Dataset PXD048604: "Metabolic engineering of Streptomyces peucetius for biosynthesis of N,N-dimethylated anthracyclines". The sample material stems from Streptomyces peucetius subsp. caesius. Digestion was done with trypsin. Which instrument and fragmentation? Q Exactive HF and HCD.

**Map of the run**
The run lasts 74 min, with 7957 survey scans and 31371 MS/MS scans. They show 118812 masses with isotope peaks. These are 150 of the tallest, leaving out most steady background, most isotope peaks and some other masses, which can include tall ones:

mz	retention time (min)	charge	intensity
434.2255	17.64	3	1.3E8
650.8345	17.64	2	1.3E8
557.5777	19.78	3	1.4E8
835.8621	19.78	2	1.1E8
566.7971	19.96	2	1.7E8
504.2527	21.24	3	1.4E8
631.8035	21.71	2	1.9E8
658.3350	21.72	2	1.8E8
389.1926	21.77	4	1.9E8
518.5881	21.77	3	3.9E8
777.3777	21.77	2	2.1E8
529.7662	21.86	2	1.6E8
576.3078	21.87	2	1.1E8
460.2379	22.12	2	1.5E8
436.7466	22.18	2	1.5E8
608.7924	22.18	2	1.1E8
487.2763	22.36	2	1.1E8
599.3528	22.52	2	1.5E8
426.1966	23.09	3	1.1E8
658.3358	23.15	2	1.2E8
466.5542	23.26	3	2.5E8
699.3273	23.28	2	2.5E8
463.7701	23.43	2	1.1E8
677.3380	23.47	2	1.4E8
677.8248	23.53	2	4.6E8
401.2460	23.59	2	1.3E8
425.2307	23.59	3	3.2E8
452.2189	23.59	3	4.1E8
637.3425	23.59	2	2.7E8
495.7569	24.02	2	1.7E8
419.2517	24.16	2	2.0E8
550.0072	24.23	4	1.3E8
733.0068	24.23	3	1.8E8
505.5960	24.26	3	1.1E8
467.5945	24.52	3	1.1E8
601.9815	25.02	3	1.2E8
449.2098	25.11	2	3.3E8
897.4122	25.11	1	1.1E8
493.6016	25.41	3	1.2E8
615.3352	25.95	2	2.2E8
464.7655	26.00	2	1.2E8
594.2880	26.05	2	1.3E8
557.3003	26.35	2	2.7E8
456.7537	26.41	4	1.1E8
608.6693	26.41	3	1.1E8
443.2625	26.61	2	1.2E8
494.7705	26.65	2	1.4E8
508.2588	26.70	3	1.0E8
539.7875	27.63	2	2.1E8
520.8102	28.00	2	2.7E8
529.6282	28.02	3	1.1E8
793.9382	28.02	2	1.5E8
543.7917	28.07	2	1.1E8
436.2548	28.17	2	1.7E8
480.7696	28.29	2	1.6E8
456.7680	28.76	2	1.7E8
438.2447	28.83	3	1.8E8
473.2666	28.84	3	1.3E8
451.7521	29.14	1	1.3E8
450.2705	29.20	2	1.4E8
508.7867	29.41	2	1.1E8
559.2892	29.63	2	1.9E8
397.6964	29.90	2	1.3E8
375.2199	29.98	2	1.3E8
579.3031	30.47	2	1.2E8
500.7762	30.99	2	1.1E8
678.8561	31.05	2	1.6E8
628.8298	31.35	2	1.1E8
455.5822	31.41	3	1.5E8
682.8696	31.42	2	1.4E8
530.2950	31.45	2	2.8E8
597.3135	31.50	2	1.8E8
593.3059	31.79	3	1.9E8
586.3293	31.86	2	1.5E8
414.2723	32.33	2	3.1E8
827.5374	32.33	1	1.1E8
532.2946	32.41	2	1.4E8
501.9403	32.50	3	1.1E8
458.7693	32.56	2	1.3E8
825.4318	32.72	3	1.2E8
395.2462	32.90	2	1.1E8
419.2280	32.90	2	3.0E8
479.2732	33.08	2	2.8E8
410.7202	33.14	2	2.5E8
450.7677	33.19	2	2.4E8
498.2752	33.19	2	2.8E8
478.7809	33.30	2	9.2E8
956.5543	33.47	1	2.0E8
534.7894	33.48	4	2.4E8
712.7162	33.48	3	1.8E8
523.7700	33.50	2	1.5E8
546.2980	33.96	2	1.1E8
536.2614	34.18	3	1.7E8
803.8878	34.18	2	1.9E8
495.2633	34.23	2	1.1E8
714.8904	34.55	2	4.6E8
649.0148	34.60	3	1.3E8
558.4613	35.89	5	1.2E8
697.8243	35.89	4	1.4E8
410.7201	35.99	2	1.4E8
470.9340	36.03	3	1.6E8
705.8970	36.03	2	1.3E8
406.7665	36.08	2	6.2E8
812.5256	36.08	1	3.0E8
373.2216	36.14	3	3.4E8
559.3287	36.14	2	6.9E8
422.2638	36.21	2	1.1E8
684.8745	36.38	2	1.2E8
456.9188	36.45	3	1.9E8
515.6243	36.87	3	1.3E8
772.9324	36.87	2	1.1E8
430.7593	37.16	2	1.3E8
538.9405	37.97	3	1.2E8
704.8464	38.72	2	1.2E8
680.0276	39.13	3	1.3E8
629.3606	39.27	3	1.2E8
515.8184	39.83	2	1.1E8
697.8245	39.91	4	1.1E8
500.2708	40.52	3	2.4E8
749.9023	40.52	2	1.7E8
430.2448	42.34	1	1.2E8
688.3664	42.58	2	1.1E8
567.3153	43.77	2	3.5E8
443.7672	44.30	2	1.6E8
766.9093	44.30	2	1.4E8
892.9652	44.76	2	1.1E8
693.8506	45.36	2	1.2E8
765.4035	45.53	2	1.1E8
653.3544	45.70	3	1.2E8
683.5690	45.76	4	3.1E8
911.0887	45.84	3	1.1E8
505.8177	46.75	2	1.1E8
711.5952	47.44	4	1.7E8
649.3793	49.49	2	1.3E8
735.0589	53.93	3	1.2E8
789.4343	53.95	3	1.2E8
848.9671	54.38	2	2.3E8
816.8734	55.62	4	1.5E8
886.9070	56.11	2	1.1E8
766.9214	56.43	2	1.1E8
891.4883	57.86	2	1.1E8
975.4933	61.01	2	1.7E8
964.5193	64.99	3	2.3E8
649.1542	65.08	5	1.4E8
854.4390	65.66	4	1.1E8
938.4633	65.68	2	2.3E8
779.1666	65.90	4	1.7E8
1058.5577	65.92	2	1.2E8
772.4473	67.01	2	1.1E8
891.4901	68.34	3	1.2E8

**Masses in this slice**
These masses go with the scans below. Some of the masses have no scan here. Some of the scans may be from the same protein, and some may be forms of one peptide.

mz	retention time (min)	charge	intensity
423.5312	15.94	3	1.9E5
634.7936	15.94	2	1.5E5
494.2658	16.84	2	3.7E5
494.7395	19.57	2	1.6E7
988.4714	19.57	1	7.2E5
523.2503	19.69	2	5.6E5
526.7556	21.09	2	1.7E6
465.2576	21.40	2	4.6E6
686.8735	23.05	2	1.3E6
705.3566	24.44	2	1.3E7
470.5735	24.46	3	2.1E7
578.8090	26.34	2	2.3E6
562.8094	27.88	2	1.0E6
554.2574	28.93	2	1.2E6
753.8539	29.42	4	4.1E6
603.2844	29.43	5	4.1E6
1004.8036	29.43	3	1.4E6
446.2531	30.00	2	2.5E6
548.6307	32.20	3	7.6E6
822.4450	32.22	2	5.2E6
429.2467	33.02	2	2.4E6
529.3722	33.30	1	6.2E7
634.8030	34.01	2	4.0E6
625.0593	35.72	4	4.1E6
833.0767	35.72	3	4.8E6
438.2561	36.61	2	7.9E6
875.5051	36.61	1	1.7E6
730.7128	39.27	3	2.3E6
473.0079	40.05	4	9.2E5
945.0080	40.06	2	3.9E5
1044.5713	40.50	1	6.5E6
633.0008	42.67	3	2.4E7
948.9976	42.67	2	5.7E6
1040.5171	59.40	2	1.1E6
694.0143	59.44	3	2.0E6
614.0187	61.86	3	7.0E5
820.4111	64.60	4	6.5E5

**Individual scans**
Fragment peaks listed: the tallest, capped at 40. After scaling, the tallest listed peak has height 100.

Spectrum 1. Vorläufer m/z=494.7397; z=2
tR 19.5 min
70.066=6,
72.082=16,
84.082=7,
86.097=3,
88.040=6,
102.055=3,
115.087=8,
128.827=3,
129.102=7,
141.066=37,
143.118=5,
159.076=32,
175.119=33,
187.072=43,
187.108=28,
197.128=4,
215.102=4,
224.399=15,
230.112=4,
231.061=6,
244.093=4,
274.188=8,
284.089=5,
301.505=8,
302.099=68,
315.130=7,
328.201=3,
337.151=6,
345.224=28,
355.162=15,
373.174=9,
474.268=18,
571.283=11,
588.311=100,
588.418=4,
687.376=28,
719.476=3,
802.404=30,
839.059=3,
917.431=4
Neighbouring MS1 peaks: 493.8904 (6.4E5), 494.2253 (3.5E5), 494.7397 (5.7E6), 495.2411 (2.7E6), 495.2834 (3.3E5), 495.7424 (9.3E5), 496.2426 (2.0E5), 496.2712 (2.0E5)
Peak assignments: 72.082 immonium V; 88.040 immonium D; 102.055 immonium E; 159.076 a_2; 175.119 y_1; 187.072 b_2; 187.108 DV-CO internal; 215.102 DV internal; 231.061 DD internal; 244.093 NE internal; 274.188 y_2; 284.089 b_3-H2O; 302.099 b_3; 315.130 NEA internal; 328.201 y_3-NH3; 345.224 y_3; 474.268 y_4; 571.283 y_5-NH3; 588.311 y_5; 687.376 y_6; 802.404 y_7; 917.431 y_8
Peptide candidates:
#1 ADDVNEAVR (secure, 99%)
Source protein: Aspartokinase (OGH68_19855, A0ABY6I924)

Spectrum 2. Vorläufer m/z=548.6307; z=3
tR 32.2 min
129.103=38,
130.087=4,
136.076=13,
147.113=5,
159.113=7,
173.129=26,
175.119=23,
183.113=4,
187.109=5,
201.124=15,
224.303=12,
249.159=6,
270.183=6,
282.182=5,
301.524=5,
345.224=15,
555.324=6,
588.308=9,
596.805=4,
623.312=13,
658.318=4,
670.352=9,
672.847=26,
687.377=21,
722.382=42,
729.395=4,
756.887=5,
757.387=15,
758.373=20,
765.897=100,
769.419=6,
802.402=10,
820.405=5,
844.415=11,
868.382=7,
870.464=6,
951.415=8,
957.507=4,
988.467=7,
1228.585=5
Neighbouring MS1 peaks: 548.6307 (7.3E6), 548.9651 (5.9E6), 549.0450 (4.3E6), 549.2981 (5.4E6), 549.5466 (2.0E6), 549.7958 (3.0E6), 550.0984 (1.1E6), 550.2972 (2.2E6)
Compared with scan 1, the neutral mass is about 655.41 Da heavier. Recurring here: that scan's y_1, y_3, y_5, y_6 and y_7. Moved by the same mass: scan 1's b_3 to 957.507 (b_9 here).
Peak assignments: 159.113 SV-CO internal; 173.129 a_2; 175.119 y_1; 183.113 b_2-H2O; 187.109 SV internal; 201.124 b_2; 282.182 b_3-H2O; 345.224 y_3; 588.308 y_5; 623.312 y_11++; 670.352 y_6-NH3; 672.847 y_12++; 687.377 y_6; 722.382 y_13++; 756.887 y_14-H2O++; 757.387 y_14-NH3++; 765.897 y_14++; 802.402 y_7; 957.507 b_9; 988.467 y_9; 1228.585 y_11-NH3
Peptide candidates:
#1 ISVVTRADDVNEAVR (secure, 99%)
Source protein: Aspartokinase (OGH68_19855, A0ABY6I924)

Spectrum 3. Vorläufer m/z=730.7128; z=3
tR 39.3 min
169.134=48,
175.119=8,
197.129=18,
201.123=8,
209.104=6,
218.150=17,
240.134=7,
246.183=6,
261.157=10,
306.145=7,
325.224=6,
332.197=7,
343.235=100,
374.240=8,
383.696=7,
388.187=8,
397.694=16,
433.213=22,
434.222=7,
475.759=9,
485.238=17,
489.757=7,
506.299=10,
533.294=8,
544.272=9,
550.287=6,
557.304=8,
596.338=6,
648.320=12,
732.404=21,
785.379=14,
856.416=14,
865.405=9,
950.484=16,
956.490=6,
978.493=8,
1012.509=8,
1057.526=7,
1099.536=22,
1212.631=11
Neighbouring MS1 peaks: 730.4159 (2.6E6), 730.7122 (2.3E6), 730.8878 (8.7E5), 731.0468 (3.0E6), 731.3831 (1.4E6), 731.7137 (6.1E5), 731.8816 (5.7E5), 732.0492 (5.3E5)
Peak assignments: 201.123 y_2-NH3; 209.104 y_4-NH3++; 218.150 y_2; 397.694 b_7++; 433.213 b_8++; 434.222 y_4; 489.757 b_9++; 533.294 y_5; 648.320 y_6; 785.379 y_7; 856.416 y_8; 978.493 b_9; 1012.509 y_10; 1099.536 y_11; 1212.631 y_12
Peptide candidates:
#1 GDQKVEHAIISGVAHDVSEAK (secure, 99%)
Source protein: Aspartokinase (OGH68_19855, A0ABY6I924)

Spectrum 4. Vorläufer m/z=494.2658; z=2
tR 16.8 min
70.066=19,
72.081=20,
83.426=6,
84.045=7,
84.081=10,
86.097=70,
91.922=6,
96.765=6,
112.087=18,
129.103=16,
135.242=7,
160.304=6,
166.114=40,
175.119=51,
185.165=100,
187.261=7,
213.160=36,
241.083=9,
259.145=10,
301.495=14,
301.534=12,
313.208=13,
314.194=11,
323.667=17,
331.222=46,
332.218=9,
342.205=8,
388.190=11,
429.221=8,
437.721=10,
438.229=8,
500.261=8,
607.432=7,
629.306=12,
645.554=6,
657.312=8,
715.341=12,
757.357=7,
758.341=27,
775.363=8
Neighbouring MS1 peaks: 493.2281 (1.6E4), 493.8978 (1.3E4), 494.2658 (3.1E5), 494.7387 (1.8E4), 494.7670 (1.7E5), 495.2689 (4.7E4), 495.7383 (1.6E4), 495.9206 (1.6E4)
Peak assignments: 72.081 immonium V; 84.045 immonium E-H2O; 86.097 immonium L/I; 112.087 immonium R-NH3; 175.119 y_1; 185.165 a_2; 213.160 b_2; 259.145 y_4++; 313.208 y_2-H2O; 314.194 y_2-NH3; 323.667 y_5++; 331.222 y_2; 342.205 b_3; 388.190 y_6++; 429.221 y_3-NH3; 437.721 y_7++; 500.261 y_4-NH3; 629.306 y_5-NH3; 657.312 b_6; 757.357 y_6-H2O; 758.341 y_6-NH3; 775.363 y_6
Peptide candidates:
#1 LVEEADRR (secure, 99%)
Source protein: Large Ala/Glu-rich protein (OGH68_25180, A0ABY6IBR4)

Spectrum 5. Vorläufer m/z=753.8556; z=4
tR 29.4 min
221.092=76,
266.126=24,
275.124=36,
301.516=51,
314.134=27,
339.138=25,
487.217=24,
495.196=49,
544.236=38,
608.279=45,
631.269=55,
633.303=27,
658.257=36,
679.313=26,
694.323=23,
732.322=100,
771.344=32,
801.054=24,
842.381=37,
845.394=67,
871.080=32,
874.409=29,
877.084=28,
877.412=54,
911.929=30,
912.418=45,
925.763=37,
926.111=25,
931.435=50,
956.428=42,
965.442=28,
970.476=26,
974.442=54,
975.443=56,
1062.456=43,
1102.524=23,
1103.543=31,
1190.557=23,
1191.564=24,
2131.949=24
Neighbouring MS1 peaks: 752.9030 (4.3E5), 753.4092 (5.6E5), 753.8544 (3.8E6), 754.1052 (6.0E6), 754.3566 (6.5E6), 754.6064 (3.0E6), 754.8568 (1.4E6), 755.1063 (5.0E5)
Peak assignments: 221.092 b_2; 266.126 HQ internal; 275.124 y_2-H2O; 339.138 SGHG internal; 487.217 y_4; 544.236 y_5; 608.279 y_16+++; 631.269 y_6; 633.303 y_11++; 732.322 y_7; 845.394 y_8; 874.409 b_16++; 877.084 y_24+++; 877.412 y_24+++ iso1; 911.929 y_16++; 931.435 y_25+++; 956.428 y_9-H2O; 974.442 y_9; 975.443 y_9 iso1; 1062.456 b_10; 1102.524 y_10; 1190.557 b_11; 1191.564 b_21++
Peptide candidates:
#1 GYYGGDHQIAKPTTEEYKEITSGHGHH (probable, 90%)

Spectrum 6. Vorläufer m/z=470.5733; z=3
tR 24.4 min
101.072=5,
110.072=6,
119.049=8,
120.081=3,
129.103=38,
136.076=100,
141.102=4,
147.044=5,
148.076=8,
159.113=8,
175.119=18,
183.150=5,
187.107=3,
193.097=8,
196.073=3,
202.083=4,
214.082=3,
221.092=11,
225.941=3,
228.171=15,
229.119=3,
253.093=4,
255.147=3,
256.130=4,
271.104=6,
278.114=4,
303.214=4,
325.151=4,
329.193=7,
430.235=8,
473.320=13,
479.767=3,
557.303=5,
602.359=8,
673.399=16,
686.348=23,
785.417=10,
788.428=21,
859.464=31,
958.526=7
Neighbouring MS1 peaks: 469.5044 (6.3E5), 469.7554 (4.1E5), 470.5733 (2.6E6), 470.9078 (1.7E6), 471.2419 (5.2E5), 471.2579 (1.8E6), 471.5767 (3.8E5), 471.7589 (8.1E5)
Peak assignments: 136.076 immonium Y; 159.113 SV-CO internal; 175.119 y_1; 187.107 SV internal; 193.097 a_2; 202.083 GGS internal; 221.092 b_2; 278.114 b_3; 303.214 y_2; 430.235 y_8++; 473.320 y_4; 479.767 y_9++; 602.359 y_5; 673.399 y_6; 788.428 y_7; 859.464 y_8; 958.526 y_9
Peptide candidates:
#1 YGGSSVADAEGIKR (secure, 99%)
Source protein: Aspartokinase (OGH68_19855, A0ABY6I924)

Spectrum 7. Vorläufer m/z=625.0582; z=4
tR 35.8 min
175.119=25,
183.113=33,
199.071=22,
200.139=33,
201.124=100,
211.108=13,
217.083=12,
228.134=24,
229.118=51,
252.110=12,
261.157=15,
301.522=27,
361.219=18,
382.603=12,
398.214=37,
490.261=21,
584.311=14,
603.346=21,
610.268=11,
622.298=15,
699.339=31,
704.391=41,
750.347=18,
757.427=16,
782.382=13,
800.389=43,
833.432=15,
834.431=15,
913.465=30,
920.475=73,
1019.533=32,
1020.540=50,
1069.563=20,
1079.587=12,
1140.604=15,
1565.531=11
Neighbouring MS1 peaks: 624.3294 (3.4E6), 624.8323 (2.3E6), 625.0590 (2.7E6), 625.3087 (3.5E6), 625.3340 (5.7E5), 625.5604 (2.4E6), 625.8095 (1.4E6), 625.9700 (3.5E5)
Peak assignments: 200.139 a_2; 211.108 b_2-NH3; 228.134 b_2; 261.157 y_2; 398.214 y_3; 584.311 y_5; 622.298 b_6; 699.339 y_6; 750.347 b_7; 782.382 y_7-H2O; 800.389 y_7; 913.465 y_8; 1069.563 y_10; 1140.604 y_11
Peptide candidates:
#1 NLGHEAQSFTGSQAGVITDSVHNK (probable, 90%)
Source protein: Aspartokinase (OGH68_19855, A0ABY6I924)
Probable second peptide in the scan: EVVSETIESVR/2 at m/z 624.33, with 175.119 y_1; 229.118 b_2; 361.219 y_3; 490.261 y_4; 603.346 y_5; 704.391 y_6; 833.432 y_7; 1019.533 y_9

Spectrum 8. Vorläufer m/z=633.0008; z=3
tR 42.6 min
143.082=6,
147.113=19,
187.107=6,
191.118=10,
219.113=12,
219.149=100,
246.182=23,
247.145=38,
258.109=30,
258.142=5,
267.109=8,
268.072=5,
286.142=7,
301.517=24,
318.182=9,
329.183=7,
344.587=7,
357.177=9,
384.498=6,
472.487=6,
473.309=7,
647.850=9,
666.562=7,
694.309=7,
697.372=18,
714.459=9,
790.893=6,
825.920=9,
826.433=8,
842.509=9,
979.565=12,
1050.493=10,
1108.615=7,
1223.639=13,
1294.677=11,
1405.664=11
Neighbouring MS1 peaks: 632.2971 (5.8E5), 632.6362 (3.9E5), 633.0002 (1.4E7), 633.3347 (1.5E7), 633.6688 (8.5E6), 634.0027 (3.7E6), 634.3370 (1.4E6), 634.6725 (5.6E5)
Peak assignments: 143.082 AA internal; 147.113 y_1; 191.118 FA-CO internal; 219.113 FA internal; 219.149 a_2; 246.182 y_2; 247.145 b_2; 258.109 AAD internal; 267.109 EH internal; 286.142 ADV internal; 318.182 b_3; 357.177 AADV internal; 473.309 y_4; 647.850 y_11++; 697.372 y_12++; 714.459 y_6; 825.920 y_15++; 842.509 y_7; 979.565 y_8; 1108.615 y_9; 1223.639 y_10; 1294.677 y_11
Peptide candidates:
#1 VFAADVADEHQLQQVVK (secure, 99%)

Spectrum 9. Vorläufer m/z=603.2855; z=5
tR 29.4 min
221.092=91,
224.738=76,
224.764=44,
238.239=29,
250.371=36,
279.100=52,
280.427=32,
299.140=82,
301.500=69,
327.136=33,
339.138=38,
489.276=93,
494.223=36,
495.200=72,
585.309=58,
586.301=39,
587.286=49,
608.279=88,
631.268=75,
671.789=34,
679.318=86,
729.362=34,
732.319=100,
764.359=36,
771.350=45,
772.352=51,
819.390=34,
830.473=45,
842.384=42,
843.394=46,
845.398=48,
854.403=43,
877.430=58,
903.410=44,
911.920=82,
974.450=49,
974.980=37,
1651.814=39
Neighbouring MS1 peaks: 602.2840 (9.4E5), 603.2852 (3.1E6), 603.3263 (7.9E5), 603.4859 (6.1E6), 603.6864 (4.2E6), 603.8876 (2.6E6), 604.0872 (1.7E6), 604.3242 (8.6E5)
The same neutral mass as scan 5, at another charge and at about the same time. The peaks in common include that scan's b_2, y_6, y_7, y_8, y_9, y_16++ and y_16+++.
Peak assignments: 221.092 b_2; 339.138 SGHG internal; 608.279 y_16+++; 631.268 y_6; 732.319 y_7; 845.398 y_8; 854.403 y_15-H2O++; 903.410 y_16-NH3++; 911.920 y_16++; 974.450 y_9
Peptide candidates:
#1 GYYGGDHQIAKPTTEEYKEITSGHGHH (uncertain, 60%)
#2 other (uncertain, 40%)

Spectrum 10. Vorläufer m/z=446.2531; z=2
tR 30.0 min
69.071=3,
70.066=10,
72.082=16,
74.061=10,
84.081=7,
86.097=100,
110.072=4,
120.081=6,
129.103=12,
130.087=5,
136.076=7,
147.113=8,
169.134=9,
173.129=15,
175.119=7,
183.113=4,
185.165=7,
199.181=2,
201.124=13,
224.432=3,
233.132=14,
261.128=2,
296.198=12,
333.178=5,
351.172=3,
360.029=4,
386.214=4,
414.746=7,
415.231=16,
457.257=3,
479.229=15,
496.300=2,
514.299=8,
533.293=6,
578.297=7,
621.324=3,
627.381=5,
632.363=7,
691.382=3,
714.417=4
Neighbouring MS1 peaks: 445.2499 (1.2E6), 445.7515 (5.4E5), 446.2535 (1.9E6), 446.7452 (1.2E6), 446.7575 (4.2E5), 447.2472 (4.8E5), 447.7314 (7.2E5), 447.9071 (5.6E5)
Peak assignments: 72.082 immonium V; 84.081 immonium K-NH3; 86.097 immonium L/I; 129.103 y_1-H2O; 130.087 y_1-NH3; 147.113 y_1; 173.129 a_2; 183.113 b_2-H2O; 201.124 b_2; 296.198 b_3-H2O; 351.172 y_3; 415.231 y_5-CH4SO; 479.229 y_5; 514.299 y_6-CH4SO; 578.297 y_6; 627.381 y_7-CH4SO; 691.382 y_7; 714.417 y_8-CH4SO
Peptide candidates:
#1 ISLVGAGM(ox)K (secure, 99%)
Source protein: Aspartokinase (OGH68_19855, A0ABY6I924)

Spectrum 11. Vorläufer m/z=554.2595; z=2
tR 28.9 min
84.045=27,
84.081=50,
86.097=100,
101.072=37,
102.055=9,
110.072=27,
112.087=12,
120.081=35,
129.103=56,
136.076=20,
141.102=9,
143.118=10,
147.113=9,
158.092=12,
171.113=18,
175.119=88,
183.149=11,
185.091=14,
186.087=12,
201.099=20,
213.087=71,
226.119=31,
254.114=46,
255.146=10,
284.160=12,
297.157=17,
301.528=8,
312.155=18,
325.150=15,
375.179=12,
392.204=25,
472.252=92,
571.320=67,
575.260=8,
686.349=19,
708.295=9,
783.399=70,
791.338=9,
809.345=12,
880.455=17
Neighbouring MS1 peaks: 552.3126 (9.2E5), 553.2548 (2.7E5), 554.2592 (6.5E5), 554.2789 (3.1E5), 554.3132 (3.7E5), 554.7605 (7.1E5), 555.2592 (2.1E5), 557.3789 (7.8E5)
Peak assignments: none
Peptide candidates: unknown

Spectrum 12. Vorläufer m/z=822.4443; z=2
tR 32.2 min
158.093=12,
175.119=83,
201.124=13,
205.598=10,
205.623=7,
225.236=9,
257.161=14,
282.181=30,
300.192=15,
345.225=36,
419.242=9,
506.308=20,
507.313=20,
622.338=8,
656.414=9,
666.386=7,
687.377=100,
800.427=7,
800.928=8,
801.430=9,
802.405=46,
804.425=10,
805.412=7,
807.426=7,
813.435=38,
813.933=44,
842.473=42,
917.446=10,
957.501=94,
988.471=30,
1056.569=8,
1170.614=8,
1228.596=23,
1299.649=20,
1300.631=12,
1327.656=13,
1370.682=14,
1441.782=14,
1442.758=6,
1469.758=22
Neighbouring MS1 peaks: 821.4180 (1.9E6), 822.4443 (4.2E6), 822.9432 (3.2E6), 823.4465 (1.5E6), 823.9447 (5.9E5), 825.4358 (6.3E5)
The same neutral mass as scan 2, in a different charge state and at about the same time. Shared peaks include that scan's b_2, b_9, y_1, y_3, y_6, y_7 and y_9.
Peak assignments: 158.093 y_1-NH3; 175.119 y_1; 201.124 b_2; 257.161 y_2-NH3; 282.181 b_3-H2O; 300.192 b_3; 345.225 y_3; 656.414 b_6; 687.377 y_6; 802.405 y_7; 813.435 parent-H2O++; 813.933 parent-NH3++; 842.473 b_8; 957.501 b_9; 988.471 y_9; 1056.569 b_10; 1170.614 b_11; 1228.596 y_11-NH3; 1299.649 b_12; 1327.656 y_12-NH3; 1370.682 b_13; 1469.758 b_14
Peptide candidates:
#1 ISVVTRADDVNEAVR (secure, 99%)
Source protein: Aspartokinase (OGH68_19855, A0ABY6I924)

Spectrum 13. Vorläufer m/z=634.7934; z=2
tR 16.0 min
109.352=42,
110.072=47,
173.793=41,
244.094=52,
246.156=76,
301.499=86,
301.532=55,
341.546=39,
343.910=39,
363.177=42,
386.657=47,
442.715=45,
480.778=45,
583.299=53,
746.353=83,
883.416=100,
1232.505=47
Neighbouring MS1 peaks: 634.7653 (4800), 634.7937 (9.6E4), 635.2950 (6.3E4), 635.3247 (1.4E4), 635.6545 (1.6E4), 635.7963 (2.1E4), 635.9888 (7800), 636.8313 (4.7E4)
Peak assignments: 110.072 immonium H; 244.094 b_2; 246.156 y_2; 583.299 y_5; 746.353 y_6; 883.416 y_7
Peptide candidates:
#1 DQAAHYAHEAR (secure, 99%)
Source protein: DUF5324 family protein (OGH68_18715, A0ABY6I8H2)

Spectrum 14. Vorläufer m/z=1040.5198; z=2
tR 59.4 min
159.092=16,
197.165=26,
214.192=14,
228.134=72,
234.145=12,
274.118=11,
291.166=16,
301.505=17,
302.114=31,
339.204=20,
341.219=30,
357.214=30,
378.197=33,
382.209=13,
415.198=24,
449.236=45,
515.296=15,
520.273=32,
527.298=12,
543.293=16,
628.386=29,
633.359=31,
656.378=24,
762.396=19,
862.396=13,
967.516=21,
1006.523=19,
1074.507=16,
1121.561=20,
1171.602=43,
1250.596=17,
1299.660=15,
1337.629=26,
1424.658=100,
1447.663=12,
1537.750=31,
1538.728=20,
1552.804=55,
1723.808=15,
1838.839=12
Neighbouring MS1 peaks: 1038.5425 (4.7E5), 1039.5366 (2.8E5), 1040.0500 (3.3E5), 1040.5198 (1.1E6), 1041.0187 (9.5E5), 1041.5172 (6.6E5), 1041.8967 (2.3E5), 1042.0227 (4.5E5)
Peak assignments: 159.092 immonium W; 214.192 a_2; 234.145 y_2; 274.118 DW-CO internal; 291.166 y_3; 302.114 DW internal; 339.204 b_3-H2O; 357.214 b_3; 378.197 y_4; 415.198 IDW internal; 449.236 y_5; 515.296 a_4; 520.273 y_6; 543.293 b_4; 628.386 a_5; 633.359 y_7; 656.378 b_5; 762.396 y_8; 1006.523 y_10; 1074.507 b_9; 1121.561 y_11; 1250.596 y_12; 1337.629 y_13; 1424.658 y_14; 1447.663 b_12; 1537.750 y_15; 1723.808 y_16; 1838.839 y_17
Peptide candidates:
#1 KIDWISSEDMLELAASGSK (secure, 99%)
Source protein: Aspartokinase (OGH68_19855, A0ABY6I924)

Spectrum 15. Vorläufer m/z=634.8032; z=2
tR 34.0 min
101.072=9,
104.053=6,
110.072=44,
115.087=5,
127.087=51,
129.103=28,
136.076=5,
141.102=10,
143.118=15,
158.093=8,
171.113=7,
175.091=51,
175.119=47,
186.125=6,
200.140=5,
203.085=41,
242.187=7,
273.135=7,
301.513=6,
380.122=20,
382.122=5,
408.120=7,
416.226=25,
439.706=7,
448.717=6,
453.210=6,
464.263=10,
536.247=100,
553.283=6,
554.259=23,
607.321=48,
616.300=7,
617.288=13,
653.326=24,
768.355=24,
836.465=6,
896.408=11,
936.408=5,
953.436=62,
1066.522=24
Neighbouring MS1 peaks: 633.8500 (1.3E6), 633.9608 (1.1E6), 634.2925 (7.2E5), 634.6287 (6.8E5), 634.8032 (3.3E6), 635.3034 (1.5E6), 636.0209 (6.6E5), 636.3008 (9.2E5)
Peak assignments: 101.072 immonium Q; 104.053 immonium M; 136.076 immonium Y; 143.118 LG-CO internal; 158.093 y_1-NH3; 171.113 LG internal; 175.091 a_2; 175.119 y_1; 203.085 b_2; 439.706 y_7-H2O++; 453.210 y_3; 536.247 y_4-H2O; 554.259 y_4; 653.326 y_5; 768.355 y_6; 896.408 y_7; 936.408 y_8-NH3; 953.436 y_8; 1066.522 y_9
Peptide candidates:
#1 AMLGQDVTYDR (secure, 99%)
Source protein: FAD-dependent oxidoreductase (OGH68_11210, A0ABY6I7N7)

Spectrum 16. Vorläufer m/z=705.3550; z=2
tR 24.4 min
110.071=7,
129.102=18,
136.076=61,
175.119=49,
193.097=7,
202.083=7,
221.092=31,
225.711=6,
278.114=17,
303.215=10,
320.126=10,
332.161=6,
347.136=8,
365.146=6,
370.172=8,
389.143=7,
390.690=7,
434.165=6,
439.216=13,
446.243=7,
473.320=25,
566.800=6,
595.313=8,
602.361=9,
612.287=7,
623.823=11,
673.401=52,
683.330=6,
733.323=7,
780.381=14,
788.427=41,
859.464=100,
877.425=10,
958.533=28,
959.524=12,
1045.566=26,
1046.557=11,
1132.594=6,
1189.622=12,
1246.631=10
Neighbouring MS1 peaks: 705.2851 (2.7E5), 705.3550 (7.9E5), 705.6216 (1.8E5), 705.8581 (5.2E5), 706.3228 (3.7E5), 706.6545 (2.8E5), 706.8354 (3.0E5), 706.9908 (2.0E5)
The same neutral mass as scan 6, in a different charge state and at about the same time. The peaks in common include that scan's y_1, y_2, y_4, y_5, y_6, y_7, y_8 and y_9.
Peak assignments: 136.076 immonium Y; 175.119 y_1; 193.097 a_2; 202.083 GGS internal; 221.092 b_2; 278.114 b_3; 303.215 y_2; 347.136 b_4-H2O; 365.146 b_4; 434.165 b_5-H2O; 473.320 y_4; 566.800 y_11++; 595.313 y_12++; 602.361 y_5; 623.823 y_13++; 673.401 y_6; 788.427 y_7; 859.464 y_8; 958.533 y_9; 1045.566 y_10; 1132.594 y_11; 1189.622 y_12; 1246.631 y_13
Peptide candidates:
#1 YGGSSVADAEGIKR (secure, 99%)
Source protein: Aspartokinase (OGH68_19855, A0ABY6I924)

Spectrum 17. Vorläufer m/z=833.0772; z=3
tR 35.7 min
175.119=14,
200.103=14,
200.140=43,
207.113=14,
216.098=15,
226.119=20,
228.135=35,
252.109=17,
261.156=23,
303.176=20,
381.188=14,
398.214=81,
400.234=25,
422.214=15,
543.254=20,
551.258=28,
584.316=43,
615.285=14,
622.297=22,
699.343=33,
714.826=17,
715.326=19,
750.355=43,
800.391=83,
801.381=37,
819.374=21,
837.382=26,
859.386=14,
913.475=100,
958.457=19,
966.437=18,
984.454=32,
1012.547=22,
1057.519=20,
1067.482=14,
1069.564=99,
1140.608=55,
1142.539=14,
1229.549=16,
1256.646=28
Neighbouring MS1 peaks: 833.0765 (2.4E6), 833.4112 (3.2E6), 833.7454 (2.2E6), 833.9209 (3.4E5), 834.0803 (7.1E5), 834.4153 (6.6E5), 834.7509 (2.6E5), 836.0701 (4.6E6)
The same neutral mass as scan 7, at another charge and at about the same time. Shared peaks include scan 7's y_2, y_3, y_5, y_6, y_7, y_8, y_10 and y_11.
Peak assignments: 200.103 AQ internal; 200.140 a_2; 216.098 QS internal; 228.135 b_2; 252.109 HN internal; 261.156 y_2; 381.188 y_3-NH3; 398.214 y_3; 422.214 b_4; 543.254 b_10++; 551.258 b_5; 584.316 y_5; 615.285 b_12++; 622.297 b_6; 699.343 y_6; 714.826 b_14++; 715.326 b_14++ iso1; 750.355 b_7; 800.391 y_7; 819.374 b_8-H2O; 837.382 b_8; 913.475 y_8; 966.437 b_9-H2O; 984.454 b_9; 1012.547 y_9; 1067.482 b_10-H2O; 1069.564 y_10; 1140.608 y_11; 1229.549 b_12
Peptide candidates:
#1 NLGHEAQSFTGSQAGVITDSVHNK (secure, 99%)
Source protein: Aspartokinase (OGH68_19855, A0ABY6I924)

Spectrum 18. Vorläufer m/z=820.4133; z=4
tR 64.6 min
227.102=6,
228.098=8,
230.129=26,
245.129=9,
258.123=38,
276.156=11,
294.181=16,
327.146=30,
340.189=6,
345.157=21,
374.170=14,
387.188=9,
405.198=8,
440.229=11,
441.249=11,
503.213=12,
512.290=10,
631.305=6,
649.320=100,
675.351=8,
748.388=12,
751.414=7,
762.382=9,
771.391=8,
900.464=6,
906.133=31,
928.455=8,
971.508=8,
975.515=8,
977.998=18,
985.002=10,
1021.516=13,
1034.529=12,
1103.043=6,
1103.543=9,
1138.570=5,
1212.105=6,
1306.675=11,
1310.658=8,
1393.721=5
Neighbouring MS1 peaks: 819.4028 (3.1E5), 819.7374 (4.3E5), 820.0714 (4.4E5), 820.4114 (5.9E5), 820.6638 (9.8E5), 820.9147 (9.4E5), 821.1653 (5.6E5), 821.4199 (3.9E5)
Peak assignments: none
Peptide candidates: no reliable match

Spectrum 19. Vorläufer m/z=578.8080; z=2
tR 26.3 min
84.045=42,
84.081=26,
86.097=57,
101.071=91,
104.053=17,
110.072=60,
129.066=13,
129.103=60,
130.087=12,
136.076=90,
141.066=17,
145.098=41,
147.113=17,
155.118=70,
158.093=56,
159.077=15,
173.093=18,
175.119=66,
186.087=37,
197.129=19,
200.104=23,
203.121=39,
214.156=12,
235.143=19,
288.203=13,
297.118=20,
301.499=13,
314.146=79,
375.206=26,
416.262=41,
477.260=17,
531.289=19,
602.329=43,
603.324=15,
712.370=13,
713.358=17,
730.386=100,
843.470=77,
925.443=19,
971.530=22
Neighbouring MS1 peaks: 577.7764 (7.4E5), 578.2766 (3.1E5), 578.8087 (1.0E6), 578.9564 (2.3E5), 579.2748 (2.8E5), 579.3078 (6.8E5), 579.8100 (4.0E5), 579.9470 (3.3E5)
Peak assignments: 84.045 immonium Q-NH3; 86.097 immonium L/I; 101.071 immonium Q; 158.093 a_2; 175.119 y_1; 186.087 b_2; 200.104 AQ internal; 288.203 y_2; 297.118 b_3-NH3; 314.146 b_3; 416.262 y_3; 477.260 y_8-H2O++; 531.289 y_4; 602.329 y_5; 712.370 y_6-H2O; 713.358 y_6-NH3; 730.386 y_6; 843.470 y_7; 971.530 y_8
Peptide candidates:
#1 NAQIQADQLR (favoured, 70%)
#2 NAQLQADQLR (outside chance, 25%)
The sequence fits with Ile and with Leu.
Source protein: Large Ala/Glu-rich protein (OGH68_25180, A0ABY6IBR4)

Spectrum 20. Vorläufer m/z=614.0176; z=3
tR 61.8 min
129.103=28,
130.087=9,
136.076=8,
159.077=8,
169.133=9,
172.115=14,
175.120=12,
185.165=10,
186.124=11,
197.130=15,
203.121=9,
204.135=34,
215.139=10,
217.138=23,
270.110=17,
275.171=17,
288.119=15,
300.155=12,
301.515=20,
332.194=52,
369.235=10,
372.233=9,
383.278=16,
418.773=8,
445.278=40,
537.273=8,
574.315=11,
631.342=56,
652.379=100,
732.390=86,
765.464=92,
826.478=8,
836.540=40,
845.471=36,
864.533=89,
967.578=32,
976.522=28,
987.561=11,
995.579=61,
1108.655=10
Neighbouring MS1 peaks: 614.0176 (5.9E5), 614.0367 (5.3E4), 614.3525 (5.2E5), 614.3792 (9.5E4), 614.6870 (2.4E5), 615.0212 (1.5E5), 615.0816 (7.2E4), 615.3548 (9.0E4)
Peak assignments: 129.103 y_1-H2O; 130.087 y_1-NH3; 159.077 TG internal; 186.124 y_2-H2O; 197.130 LT-H2O internal; 204.135 y_2; 215.139 LT internal; 270.110 PGD internal; 275.171 y_3; 288.119 TGE internal; 300.155 GEL internal; 332.194 y_4; 383.278 b_3; 445.278 y_5; 631.342 y_7; 652.379 b_6; 732.390 y_8; 765.464 b_7; 836.540 a_8; 845.471 y_9; 864.533 b_8; 967.578 a_9; 976.522 y_10; 995.579 b_9; 1108.655 b_10
Peptide candidates:
#1 LLRPGDLVMLTGELGAGK (secure, 99%)
Source protein: tRNA threonylcarbamoyladenosine biosynthesis protein TsaE (tsaE, A0ABY6IA26)

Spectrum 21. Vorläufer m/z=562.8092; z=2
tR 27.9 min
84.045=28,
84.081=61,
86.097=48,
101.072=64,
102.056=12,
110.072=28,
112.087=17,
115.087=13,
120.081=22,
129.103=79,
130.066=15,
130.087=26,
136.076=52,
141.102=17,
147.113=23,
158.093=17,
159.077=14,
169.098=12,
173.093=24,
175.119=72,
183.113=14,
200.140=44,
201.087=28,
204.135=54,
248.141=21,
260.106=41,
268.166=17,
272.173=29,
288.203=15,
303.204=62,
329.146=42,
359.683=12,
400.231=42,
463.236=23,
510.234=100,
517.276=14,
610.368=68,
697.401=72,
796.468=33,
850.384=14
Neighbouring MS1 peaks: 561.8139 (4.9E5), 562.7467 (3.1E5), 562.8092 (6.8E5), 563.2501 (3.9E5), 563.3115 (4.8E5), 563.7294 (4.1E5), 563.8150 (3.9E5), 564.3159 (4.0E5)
Peak assignments: 84.045 immonium E-H2O; 86.097 immonium L/I; 101.072 immonium Q; 102.056 immonium E; 112.087 immonium R-NH3; 158.093 y_1-NH3; 173.093 a_2; 175.119 y_1; 201.087 b_2; 329.146 b_3; 400.231 y_4; 610.368 y_6; 697.401 y_7; 796.468 y_8
Peptide candidates:
#1 AEQVSPIPAGR (secure, 99%)
Source protein: Aspartokinase (OGH68_19855, A0ABY6I924)

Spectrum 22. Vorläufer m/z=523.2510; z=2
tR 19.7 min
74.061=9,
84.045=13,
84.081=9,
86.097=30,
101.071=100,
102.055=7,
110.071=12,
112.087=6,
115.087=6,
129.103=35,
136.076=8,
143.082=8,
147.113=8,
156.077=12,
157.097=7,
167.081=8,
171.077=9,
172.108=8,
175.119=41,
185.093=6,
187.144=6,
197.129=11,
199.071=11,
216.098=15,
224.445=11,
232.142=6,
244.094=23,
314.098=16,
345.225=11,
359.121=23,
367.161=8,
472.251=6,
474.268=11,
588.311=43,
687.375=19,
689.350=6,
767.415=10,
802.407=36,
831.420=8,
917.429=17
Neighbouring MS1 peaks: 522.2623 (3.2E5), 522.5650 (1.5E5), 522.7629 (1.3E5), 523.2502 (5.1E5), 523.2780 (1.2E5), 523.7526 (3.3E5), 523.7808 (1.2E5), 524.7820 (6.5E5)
Relative to scan 1, the neutral mass is about 57.02 Da heavier. The peaks in common include scan 1's y_1, y_3, y_4, y_5, y_6, y_7 and y_8. Moved by the same mass: that scan's b_2 to 244.094, b_3 to 359.121.
Peak assignments: 84.045 immonium E-H2O; 101.071 a_1; 102.055 immonium E; 112.087 immonium R-NH3; 175.119 y_1; 216.098 a_2; 244.094 b_2; 345.225 y_3; 359.121 b_3; 474.268 y_4; 588.311 y_5; 687.375 y_6; 802.407 y_7; 917.429 y_8
Peptide candidates:
#1 (cam)-ADDVNEAVR (probable, 85%)
#2 other (outside chance, 15%)
Source protein: Aspartokinase (OGH68_19855, A0ABY6I924)

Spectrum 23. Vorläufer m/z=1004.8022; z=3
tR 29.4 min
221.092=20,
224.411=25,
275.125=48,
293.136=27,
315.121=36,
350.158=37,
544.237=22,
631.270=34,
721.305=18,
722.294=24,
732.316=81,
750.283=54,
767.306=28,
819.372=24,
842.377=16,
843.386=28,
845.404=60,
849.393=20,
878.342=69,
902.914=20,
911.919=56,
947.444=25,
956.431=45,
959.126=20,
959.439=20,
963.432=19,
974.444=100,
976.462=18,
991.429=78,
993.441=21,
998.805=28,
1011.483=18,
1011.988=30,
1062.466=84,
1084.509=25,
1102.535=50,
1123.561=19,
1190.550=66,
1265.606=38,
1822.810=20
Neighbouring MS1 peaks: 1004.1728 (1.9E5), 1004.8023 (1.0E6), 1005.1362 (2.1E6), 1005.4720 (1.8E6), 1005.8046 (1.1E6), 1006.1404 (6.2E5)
Same neutral mass as scan 5, in a different charge state and at about the same time. The peaks in common include scan 5's b_11, y_5, y_6, y_7, y_8, y_9, y_10 and y_16++.
Peak assignments: 221.092 b_2; 275.125 y_2-H2O; 293.136 y_2; 350.158 y_3; 544.237 y_5; 631.270 y_6; 721.305 PTTEEY internal; 732.316 y_7; 750.283 b_7; 845.404 y_8; 878.342 b_8; 902.914 y_16-H2O++; 911.919 y_16++; 956.431 y_9-H2O; 963.432 a_9; 974.444 y_9; 991.429 b_9; 998.805 parent-H2O+++; 1011.483 y_18++; 1011.988 y_18++ iso1; 1062.466 b_10; 1084.509 b_19++; 1102.535 y_10; 1123.561 y_20-NH3++; 1190.550 b_11; 1265.606 y_11; 1822.810 y_16
Peptide candidates:
#1 GYYGGDHQIAKPTTEEYKEITSGHGHH (secure, 99%)

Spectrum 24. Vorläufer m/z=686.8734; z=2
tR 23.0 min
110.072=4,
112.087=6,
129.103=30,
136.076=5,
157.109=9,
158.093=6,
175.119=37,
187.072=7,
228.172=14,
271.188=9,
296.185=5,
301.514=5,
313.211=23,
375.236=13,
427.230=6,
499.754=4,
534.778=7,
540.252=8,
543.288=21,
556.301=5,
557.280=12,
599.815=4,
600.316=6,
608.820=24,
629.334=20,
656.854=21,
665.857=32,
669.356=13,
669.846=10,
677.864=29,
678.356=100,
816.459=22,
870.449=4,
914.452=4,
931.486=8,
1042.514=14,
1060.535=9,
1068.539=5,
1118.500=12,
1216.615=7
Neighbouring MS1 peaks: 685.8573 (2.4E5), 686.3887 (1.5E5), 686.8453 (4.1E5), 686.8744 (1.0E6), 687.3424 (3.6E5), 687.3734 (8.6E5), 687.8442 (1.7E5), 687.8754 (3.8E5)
Peak assignments: 112.087 immonium R-NH3; 157.109 y_1-H2O; 158.093 y_1-NH3; 175.119 y_1; 296.185 b_2-NH3; 313.211 b_2; 375.236 y_3; 499.754 b_8++; 540.252 b_4-NH3; 556.301 b_9++; 557.280 b_4; 599.815 b_10++; 600.316 b_10++ iso1; 608.820 y_10++; 677.864 parent-H2O++; 678.356 parent-NH3++; 816.459 y_7; 914.452 y_8-NH3; 931.486 y_8; 1042.514 y_9-H2O; 1060.535 y_9
Peptide candidates:
#1 RREDIQAEISR (secure, 99%)
Source protein: Large Ala/Glu-rich protein (OGH68_25180, A0ABY6IBR4)

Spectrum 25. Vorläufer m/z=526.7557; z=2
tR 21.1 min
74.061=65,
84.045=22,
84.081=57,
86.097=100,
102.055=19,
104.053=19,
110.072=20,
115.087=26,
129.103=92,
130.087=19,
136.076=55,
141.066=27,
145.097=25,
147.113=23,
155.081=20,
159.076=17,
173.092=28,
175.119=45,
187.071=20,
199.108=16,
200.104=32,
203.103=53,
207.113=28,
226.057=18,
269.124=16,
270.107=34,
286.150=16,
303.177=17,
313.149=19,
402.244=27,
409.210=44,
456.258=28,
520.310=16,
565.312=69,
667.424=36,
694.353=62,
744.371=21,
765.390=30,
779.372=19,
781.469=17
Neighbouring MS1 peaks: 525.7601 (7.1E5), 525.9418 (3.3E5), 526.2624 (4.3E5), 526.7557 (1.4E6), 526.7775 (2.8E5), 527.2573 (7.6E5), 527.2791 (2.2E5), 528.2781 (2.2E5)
Peak assignments: 74.061 immonium T; 84.045 immonium E-H2O; 102.055 immonium E; 136.076 immonium Y; 159.076 a_2; 175.119 y_1; 187.071 b_2; 270.107 b_3-H2O; 286.150 y_2-NH3; 303.177 y_2; 402.244 y_3; 565.312 y_4; 694.353 y_5; 765.390 y_6
Peptide candidates:
#1 ADTAEYVQR (secure, 99%)
Source protein: Large Ala/Glu-rich protein (OGH68_25180, A0ABY6IBR4)

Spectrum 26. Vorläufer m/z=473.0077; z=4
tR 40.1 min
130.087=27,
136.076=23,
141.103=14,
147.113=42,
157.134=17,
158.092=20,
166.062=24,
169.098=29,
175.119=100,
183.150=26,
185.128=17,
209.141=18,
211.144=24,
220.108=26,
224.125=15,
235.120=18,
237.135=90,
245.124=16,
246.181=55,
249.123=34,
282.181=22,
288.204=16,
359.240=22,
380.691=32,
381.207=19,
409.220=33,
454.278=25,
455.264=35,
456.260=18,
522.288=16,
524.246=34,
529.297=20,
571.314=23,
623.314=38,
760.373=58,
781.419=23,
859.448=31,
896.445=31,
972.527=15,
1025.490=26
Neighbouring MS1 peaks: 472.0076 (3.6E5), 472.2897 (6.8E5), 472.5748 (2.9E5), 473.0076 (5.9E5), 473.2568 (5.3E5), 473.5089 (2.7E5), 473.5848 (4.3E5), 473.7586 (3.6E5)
Peak assignments: 136.076 immonium Y; 141.103 PA-CO internal; 157.134 AL-CO internal; 158.092 y_1-NH3; 169.098 PA internal; 175.119 y_1; 185.128 AL internal; 209.141 a_2; 235.120 HP internal; 237.135 b_2; 282.181 PAL internal; 380.691 y_6++; 409.220 y_3; 522.288 y_9++; 524.246 y_4; 623.314 y_5; 760.373 y_6; 859.448 y_7; 972.527 y_8
Peptide candidates:
#1 VHPSLTGGPALVHVDAYR (secure, 99%)
Source protein: tRNA threonylcarbamoyladenosine biosynthesis protein TsaE (tsaE, A0ABY6IA26)

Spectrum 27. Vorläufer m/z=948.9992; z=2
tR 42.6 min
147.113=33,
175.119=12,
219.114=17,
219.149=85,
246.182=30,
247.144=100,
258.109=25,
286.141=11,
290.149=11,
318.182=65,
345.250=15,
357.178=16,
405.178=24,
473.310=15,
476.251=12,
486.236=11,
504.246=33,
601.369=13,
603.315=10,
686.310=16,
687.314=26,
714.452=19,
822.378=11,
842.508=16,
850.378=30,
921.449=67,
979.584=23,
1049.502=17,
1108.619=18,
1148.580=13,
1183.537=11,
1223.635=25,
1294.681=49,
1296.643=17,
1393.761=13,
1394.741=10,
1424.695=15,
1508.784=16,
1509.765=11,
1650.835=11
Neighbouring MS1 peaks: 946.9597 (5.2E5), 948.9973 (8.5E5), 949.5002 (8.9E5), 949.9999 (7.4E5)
Same neutral mass as scan 8, at another charge and at about the same time. Shared peaks include that scan's y_2, y_4, y_6, y_7, y_8, y_9, y_10 and y_11.
Peak assignments: 147.113 y_1; 219.114 FA internal; 219.149 a_2; 246.182 y_2; 247.144 b_2; 258.109 AAD internal; 286.141 ADV internal; 290.149 FAA internal; 318.182 b_3; 345.250 y_3; 357.178 AADV internal; 405.178 FAAD internal; 473.310 y_4; 476.251 a_5; 486.236 b_5-H2O; 504.246 b_5; 601.369 y_5; 603.315 b_6; 714.452 y_6; 842.508 y_7; 979.584 y_8; 1108.619 y_9; 1183.537 b_11; 1223.635 y_10; 1294.681 y_11; 1296.643 b_12; 1393.761 y_12; 1424.695 b_13; 1508.784 y_13; 1650.835 y_15
Peptide candidates:
#1 VFAADVADEHQLQQVVK (secure, 99%)

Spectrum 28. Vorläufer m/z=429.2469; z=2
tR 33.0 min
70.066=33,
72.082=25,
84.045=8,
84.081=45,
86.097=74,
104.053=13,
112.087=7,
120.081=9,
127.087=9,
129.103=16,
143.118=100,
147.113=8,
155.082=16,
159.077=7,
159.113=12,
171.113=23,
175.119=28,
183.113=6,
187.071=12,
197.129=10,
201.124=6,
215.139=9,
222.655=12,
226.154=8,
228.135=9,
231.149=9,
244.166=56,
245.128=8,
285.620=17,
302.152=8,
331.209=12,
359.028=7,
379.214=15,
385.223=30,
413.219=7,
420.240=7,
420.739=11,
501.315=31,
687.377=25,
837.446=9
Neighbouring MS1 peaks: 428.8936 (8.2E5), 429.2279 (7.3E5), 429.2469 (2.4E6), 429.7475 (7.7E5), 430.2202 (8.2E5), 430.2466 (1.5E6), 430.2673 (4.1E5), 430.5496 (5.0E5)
Peak assignments: 72.082 immonium V; 84.045 immonium E-H2O; 86.097 immonium L/I; 112.087 immonium R-NH3; 143.118 a_2; 159.077 GE-CO internal; 171.113 b_2; 175.119 y_1; 187.071 GE internal; 228.135 b_3; 331.209 y_3; 420.240 parent-H2O++; 501.315 y_5; 687.377 y_7
Peptide candidates:
#1 GLGEGLGVR (secure, 99%)
Source protein: tRNA threonylcarbamoyladenosine biosynthesis protein TsaE (tsaE, A0ABY6IA26)

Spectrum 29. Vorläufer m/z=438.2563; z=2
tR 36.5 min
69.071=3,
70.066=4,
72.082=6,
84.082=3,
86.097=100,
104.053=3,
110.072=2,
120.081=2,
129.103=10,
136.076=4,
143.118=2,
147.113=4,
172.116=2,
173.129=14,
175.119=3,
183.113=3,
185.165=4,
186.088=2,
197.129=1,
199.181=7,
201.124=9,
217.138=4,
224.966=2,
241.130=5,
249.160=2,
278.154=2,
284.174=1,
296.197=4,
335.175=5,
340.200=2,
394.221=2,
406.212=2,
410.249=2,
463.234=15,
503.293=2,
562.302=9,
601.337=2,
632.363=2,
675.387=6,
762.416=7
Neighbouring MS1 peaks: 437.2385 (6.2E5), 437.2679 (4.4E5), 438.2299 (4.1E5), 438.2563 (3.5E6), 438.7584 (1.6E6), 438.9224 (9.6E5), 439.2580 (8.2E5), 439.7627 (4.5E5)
Against scan 10, the neutral mass is about 15.99 Da lighter. Recurring here: scan 10's b_2 and y_1. Moved by the same mass: scan 10's y_3 to 335.175, y_5 to 463.234, y_6 to 562.302, y_7 to 675.387.
Peak assignments: 72.082 immonium V; 84.082 immonium K-NH3; 86.097 immonium L/I; 104.053 immonium M; 129.103 y_1-H2O; 147.113 y_1; 173.129 a_2; 183.113 b_2-H2O; 186.088 GAG internal; 201.124 b_2; 278.154 y_2; 296.197 b_3-H2O; 335.175 y_3; 406.212 y_4; 463.234 y_5; 562.302 y_6; 675.387 y_7; 762.416 y_8
Peptide candidates:
#1 ISLVGAGMK (secure, 99%)
Source protein: Aspartokinase (OGH68_19855, A0ABY6I924)

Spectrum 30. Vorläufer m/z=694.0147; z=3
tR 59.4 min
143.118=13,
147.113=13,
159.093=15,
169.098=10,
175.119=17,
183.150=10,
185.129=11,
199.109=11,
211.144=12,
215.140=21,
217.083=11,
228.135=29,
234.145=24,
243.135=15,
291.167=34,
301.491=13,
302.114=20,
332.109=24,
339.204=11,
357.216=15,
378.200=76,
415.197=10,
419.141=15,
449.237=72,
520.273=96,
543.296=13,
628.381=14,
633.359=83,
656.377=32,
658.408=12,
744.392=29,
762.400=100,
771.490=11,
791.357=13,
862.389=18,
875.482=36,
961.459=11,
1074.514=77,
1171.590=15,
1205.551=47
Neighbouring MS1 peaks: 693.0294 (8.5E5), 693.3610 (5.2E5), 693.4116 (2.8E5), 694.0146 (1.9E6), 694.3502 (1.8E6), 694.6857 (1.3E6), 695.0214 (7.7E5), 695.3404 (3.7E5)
The same neutral mass as scan 14, at another charge and at about the same time. Recurring here: that scan's b_9, y_2, y_3, y_4, y_5, y_6, y_7 and y_8.
Peak assignments: 147.113 y_1; 159.093 immonium W; 185.129 LA internal; 215.140 LE-CO internal; 217.083 SE internal; 234.145 y_2; 243.135 LE internal; 291.167 y_3; 302.114 DW internal; 332.109 SED internal; 339.204 b_3-H2O; 357.216 b_3; 378.200 y_4; 415.197 IDW internal; 419.141 SSED internal; 449.237 y_5; 520.273 y_6; 543.296 b_4; 628.381 a_5; 633.359 y_7; 656.377 b_5; 744.392 y_8-H2O; 762.400 y_8; 875.482 y_9; 1074.514 b_9; 1205.551 b_10
Peptide candidates:
#1 KIDWISSEDMLELAASGSK (secure, 99%)
Source protein: Aspartokinase (OGH68_19855, A0ABY6I924)

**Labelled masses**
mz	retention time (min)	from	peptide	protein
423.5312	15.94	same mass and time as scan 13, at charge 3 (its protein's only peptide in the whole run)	DQAAHYAHEAR	DUF5324 family protein (A0ABY6I8H2) (rests on one peptide)
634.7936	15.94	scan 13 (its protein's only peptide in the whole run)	DQAAHYAHEAR	DUF5324 family protein (A0ABY6I8H2) (rests on one peptide)
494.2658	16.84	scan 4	LVEEADRR	Large Ala/Glu-rich protein (A0ABY6IBR4)
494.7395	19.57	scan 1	ADDVNEAVR	Aspartokinase (A0ABY6I924)
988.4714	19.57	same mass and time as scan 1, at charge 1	ADDVNEAVR	Aspartokinase (A0ABY6I924)
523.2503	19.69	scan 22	(cam)-ADDVNEAVR	Aspartokinase (A0ABY6I924)
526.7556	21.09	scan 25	ADTAEYVQR	Large Ala/Glu-rich protein (A0ABY6IBR4)
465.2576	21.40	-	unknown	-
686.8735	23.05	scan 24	RREDIQAEISR	Large Ala/Glu-rich protein (A0ABY6IBR4)
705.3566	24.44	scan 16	YGGSSVADAEGIKR	Aspartokinase (A0ABY6I924)
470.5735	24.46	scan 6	YGGSSVADAEGIKR	Aspartokinase (A0ABY6I924)
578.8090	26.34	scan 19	NAQIQADQLR (I or L uncertain)	Large Ala/Glu-rich protein (A0ABY6IBR4)
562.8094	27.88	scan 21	AEQVSPIPAGR	Aspartokinase (A0ABY6I924)
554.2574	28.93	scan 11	unknown	-
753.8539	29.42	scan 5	GYYGGDHQIAKPTTEEYKEITSGHGHH	-
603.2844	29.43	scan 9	GYYGGDHQIAKPTTEEYKEITSGHGHH (uncertain)	-
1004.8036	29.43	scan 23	GYYGGDHQIAKPTTEEYKEITSGHGHH	-
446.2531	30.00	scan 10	ISLVGAGM(ox)K	Aspartokinase (A0ABY6I924)
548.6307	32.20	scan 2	ISVVTRADDVNEAVR	Aspartokinase (A0ABY6I924)
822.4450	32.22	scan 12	ISVVTRADDVNEAVR	Aspartokinase (A0ABY6I924)
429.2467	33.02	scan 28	GLGEGLGVR	tsaE
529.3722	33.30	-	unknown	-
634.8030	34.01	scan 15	AMLGQDVTYDR	FAD-dependent oxidoreductase (A0ABY6I7N7)
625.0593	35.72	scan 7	NLGHEAQSFTGSQAGVITDSVHNK	Aspartokinase (A0ABY6I924)
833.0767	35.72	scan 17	NLGHEAQSFTGSQAGVITDSVHNK	Aspartokinase (A0ABY6I924)
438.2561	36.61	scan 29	ISLVGAGMK	Aspartokinase (A0ABY6I924)
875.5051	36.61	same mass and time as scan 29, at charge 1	ISLVGAGMK	Aspartokinase (A0ABY6I924)
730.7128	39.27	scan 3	GDQKVEHAIISGVAHDVSEAK	Aspartokinase (A0ABY6I924)
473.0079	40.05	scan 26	VHPSLTGGPALVHVDAYR	tsaE
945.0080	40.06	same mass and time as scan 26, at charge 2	VHPSLTGGPALVHVDAYR	tsaE
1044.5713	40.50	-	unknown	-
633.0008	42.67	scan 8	VFAADVADEHQLQQVVK	-
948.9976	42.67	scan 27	VFAADVADEHQLQQVVK	-
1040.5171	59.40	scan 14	KIDWISSEDMLELAASGSK	Aspartokinase (A0ABY6I924)
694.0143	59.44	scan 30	KIDWISSEDMLELAASGSK	Aspartokinase (A0ABY6I924)
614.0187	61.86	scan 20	LLRPGDLVMLTGELGAGK	tsaE
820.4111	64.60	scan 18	unknown	-

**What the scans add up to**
- Scans 1, 2, 3, 6, 7, 10, 12, 14, 16, 17, 21, 22, 29 and 30: 8 peptides of Aspartokinase (OGH68_19855, A0ABY6I924). These scans cover residues 8-21, 54-64, 87-110, 192-210, 247-267, 348-356 and 386-400 of its 423 residues.
- Scans 4, 19, 24 and 25: 4 peptides of Large Ala/Glu-rich protein (OGH68_25180, A0ABY6IBR4). These scans cover residues 80-89, 758-765, 869-877 and 1311-1321 of its 1367 residues.
- Scans 20, 26 and 28: 3 peptides of tRNA threonylcarbamoyladenosine biosynthesis protein TsaE (tsaE, A0ABY6IA26). These scans cover residues 36-53, 59-67 and 80-97 of its 170 residues.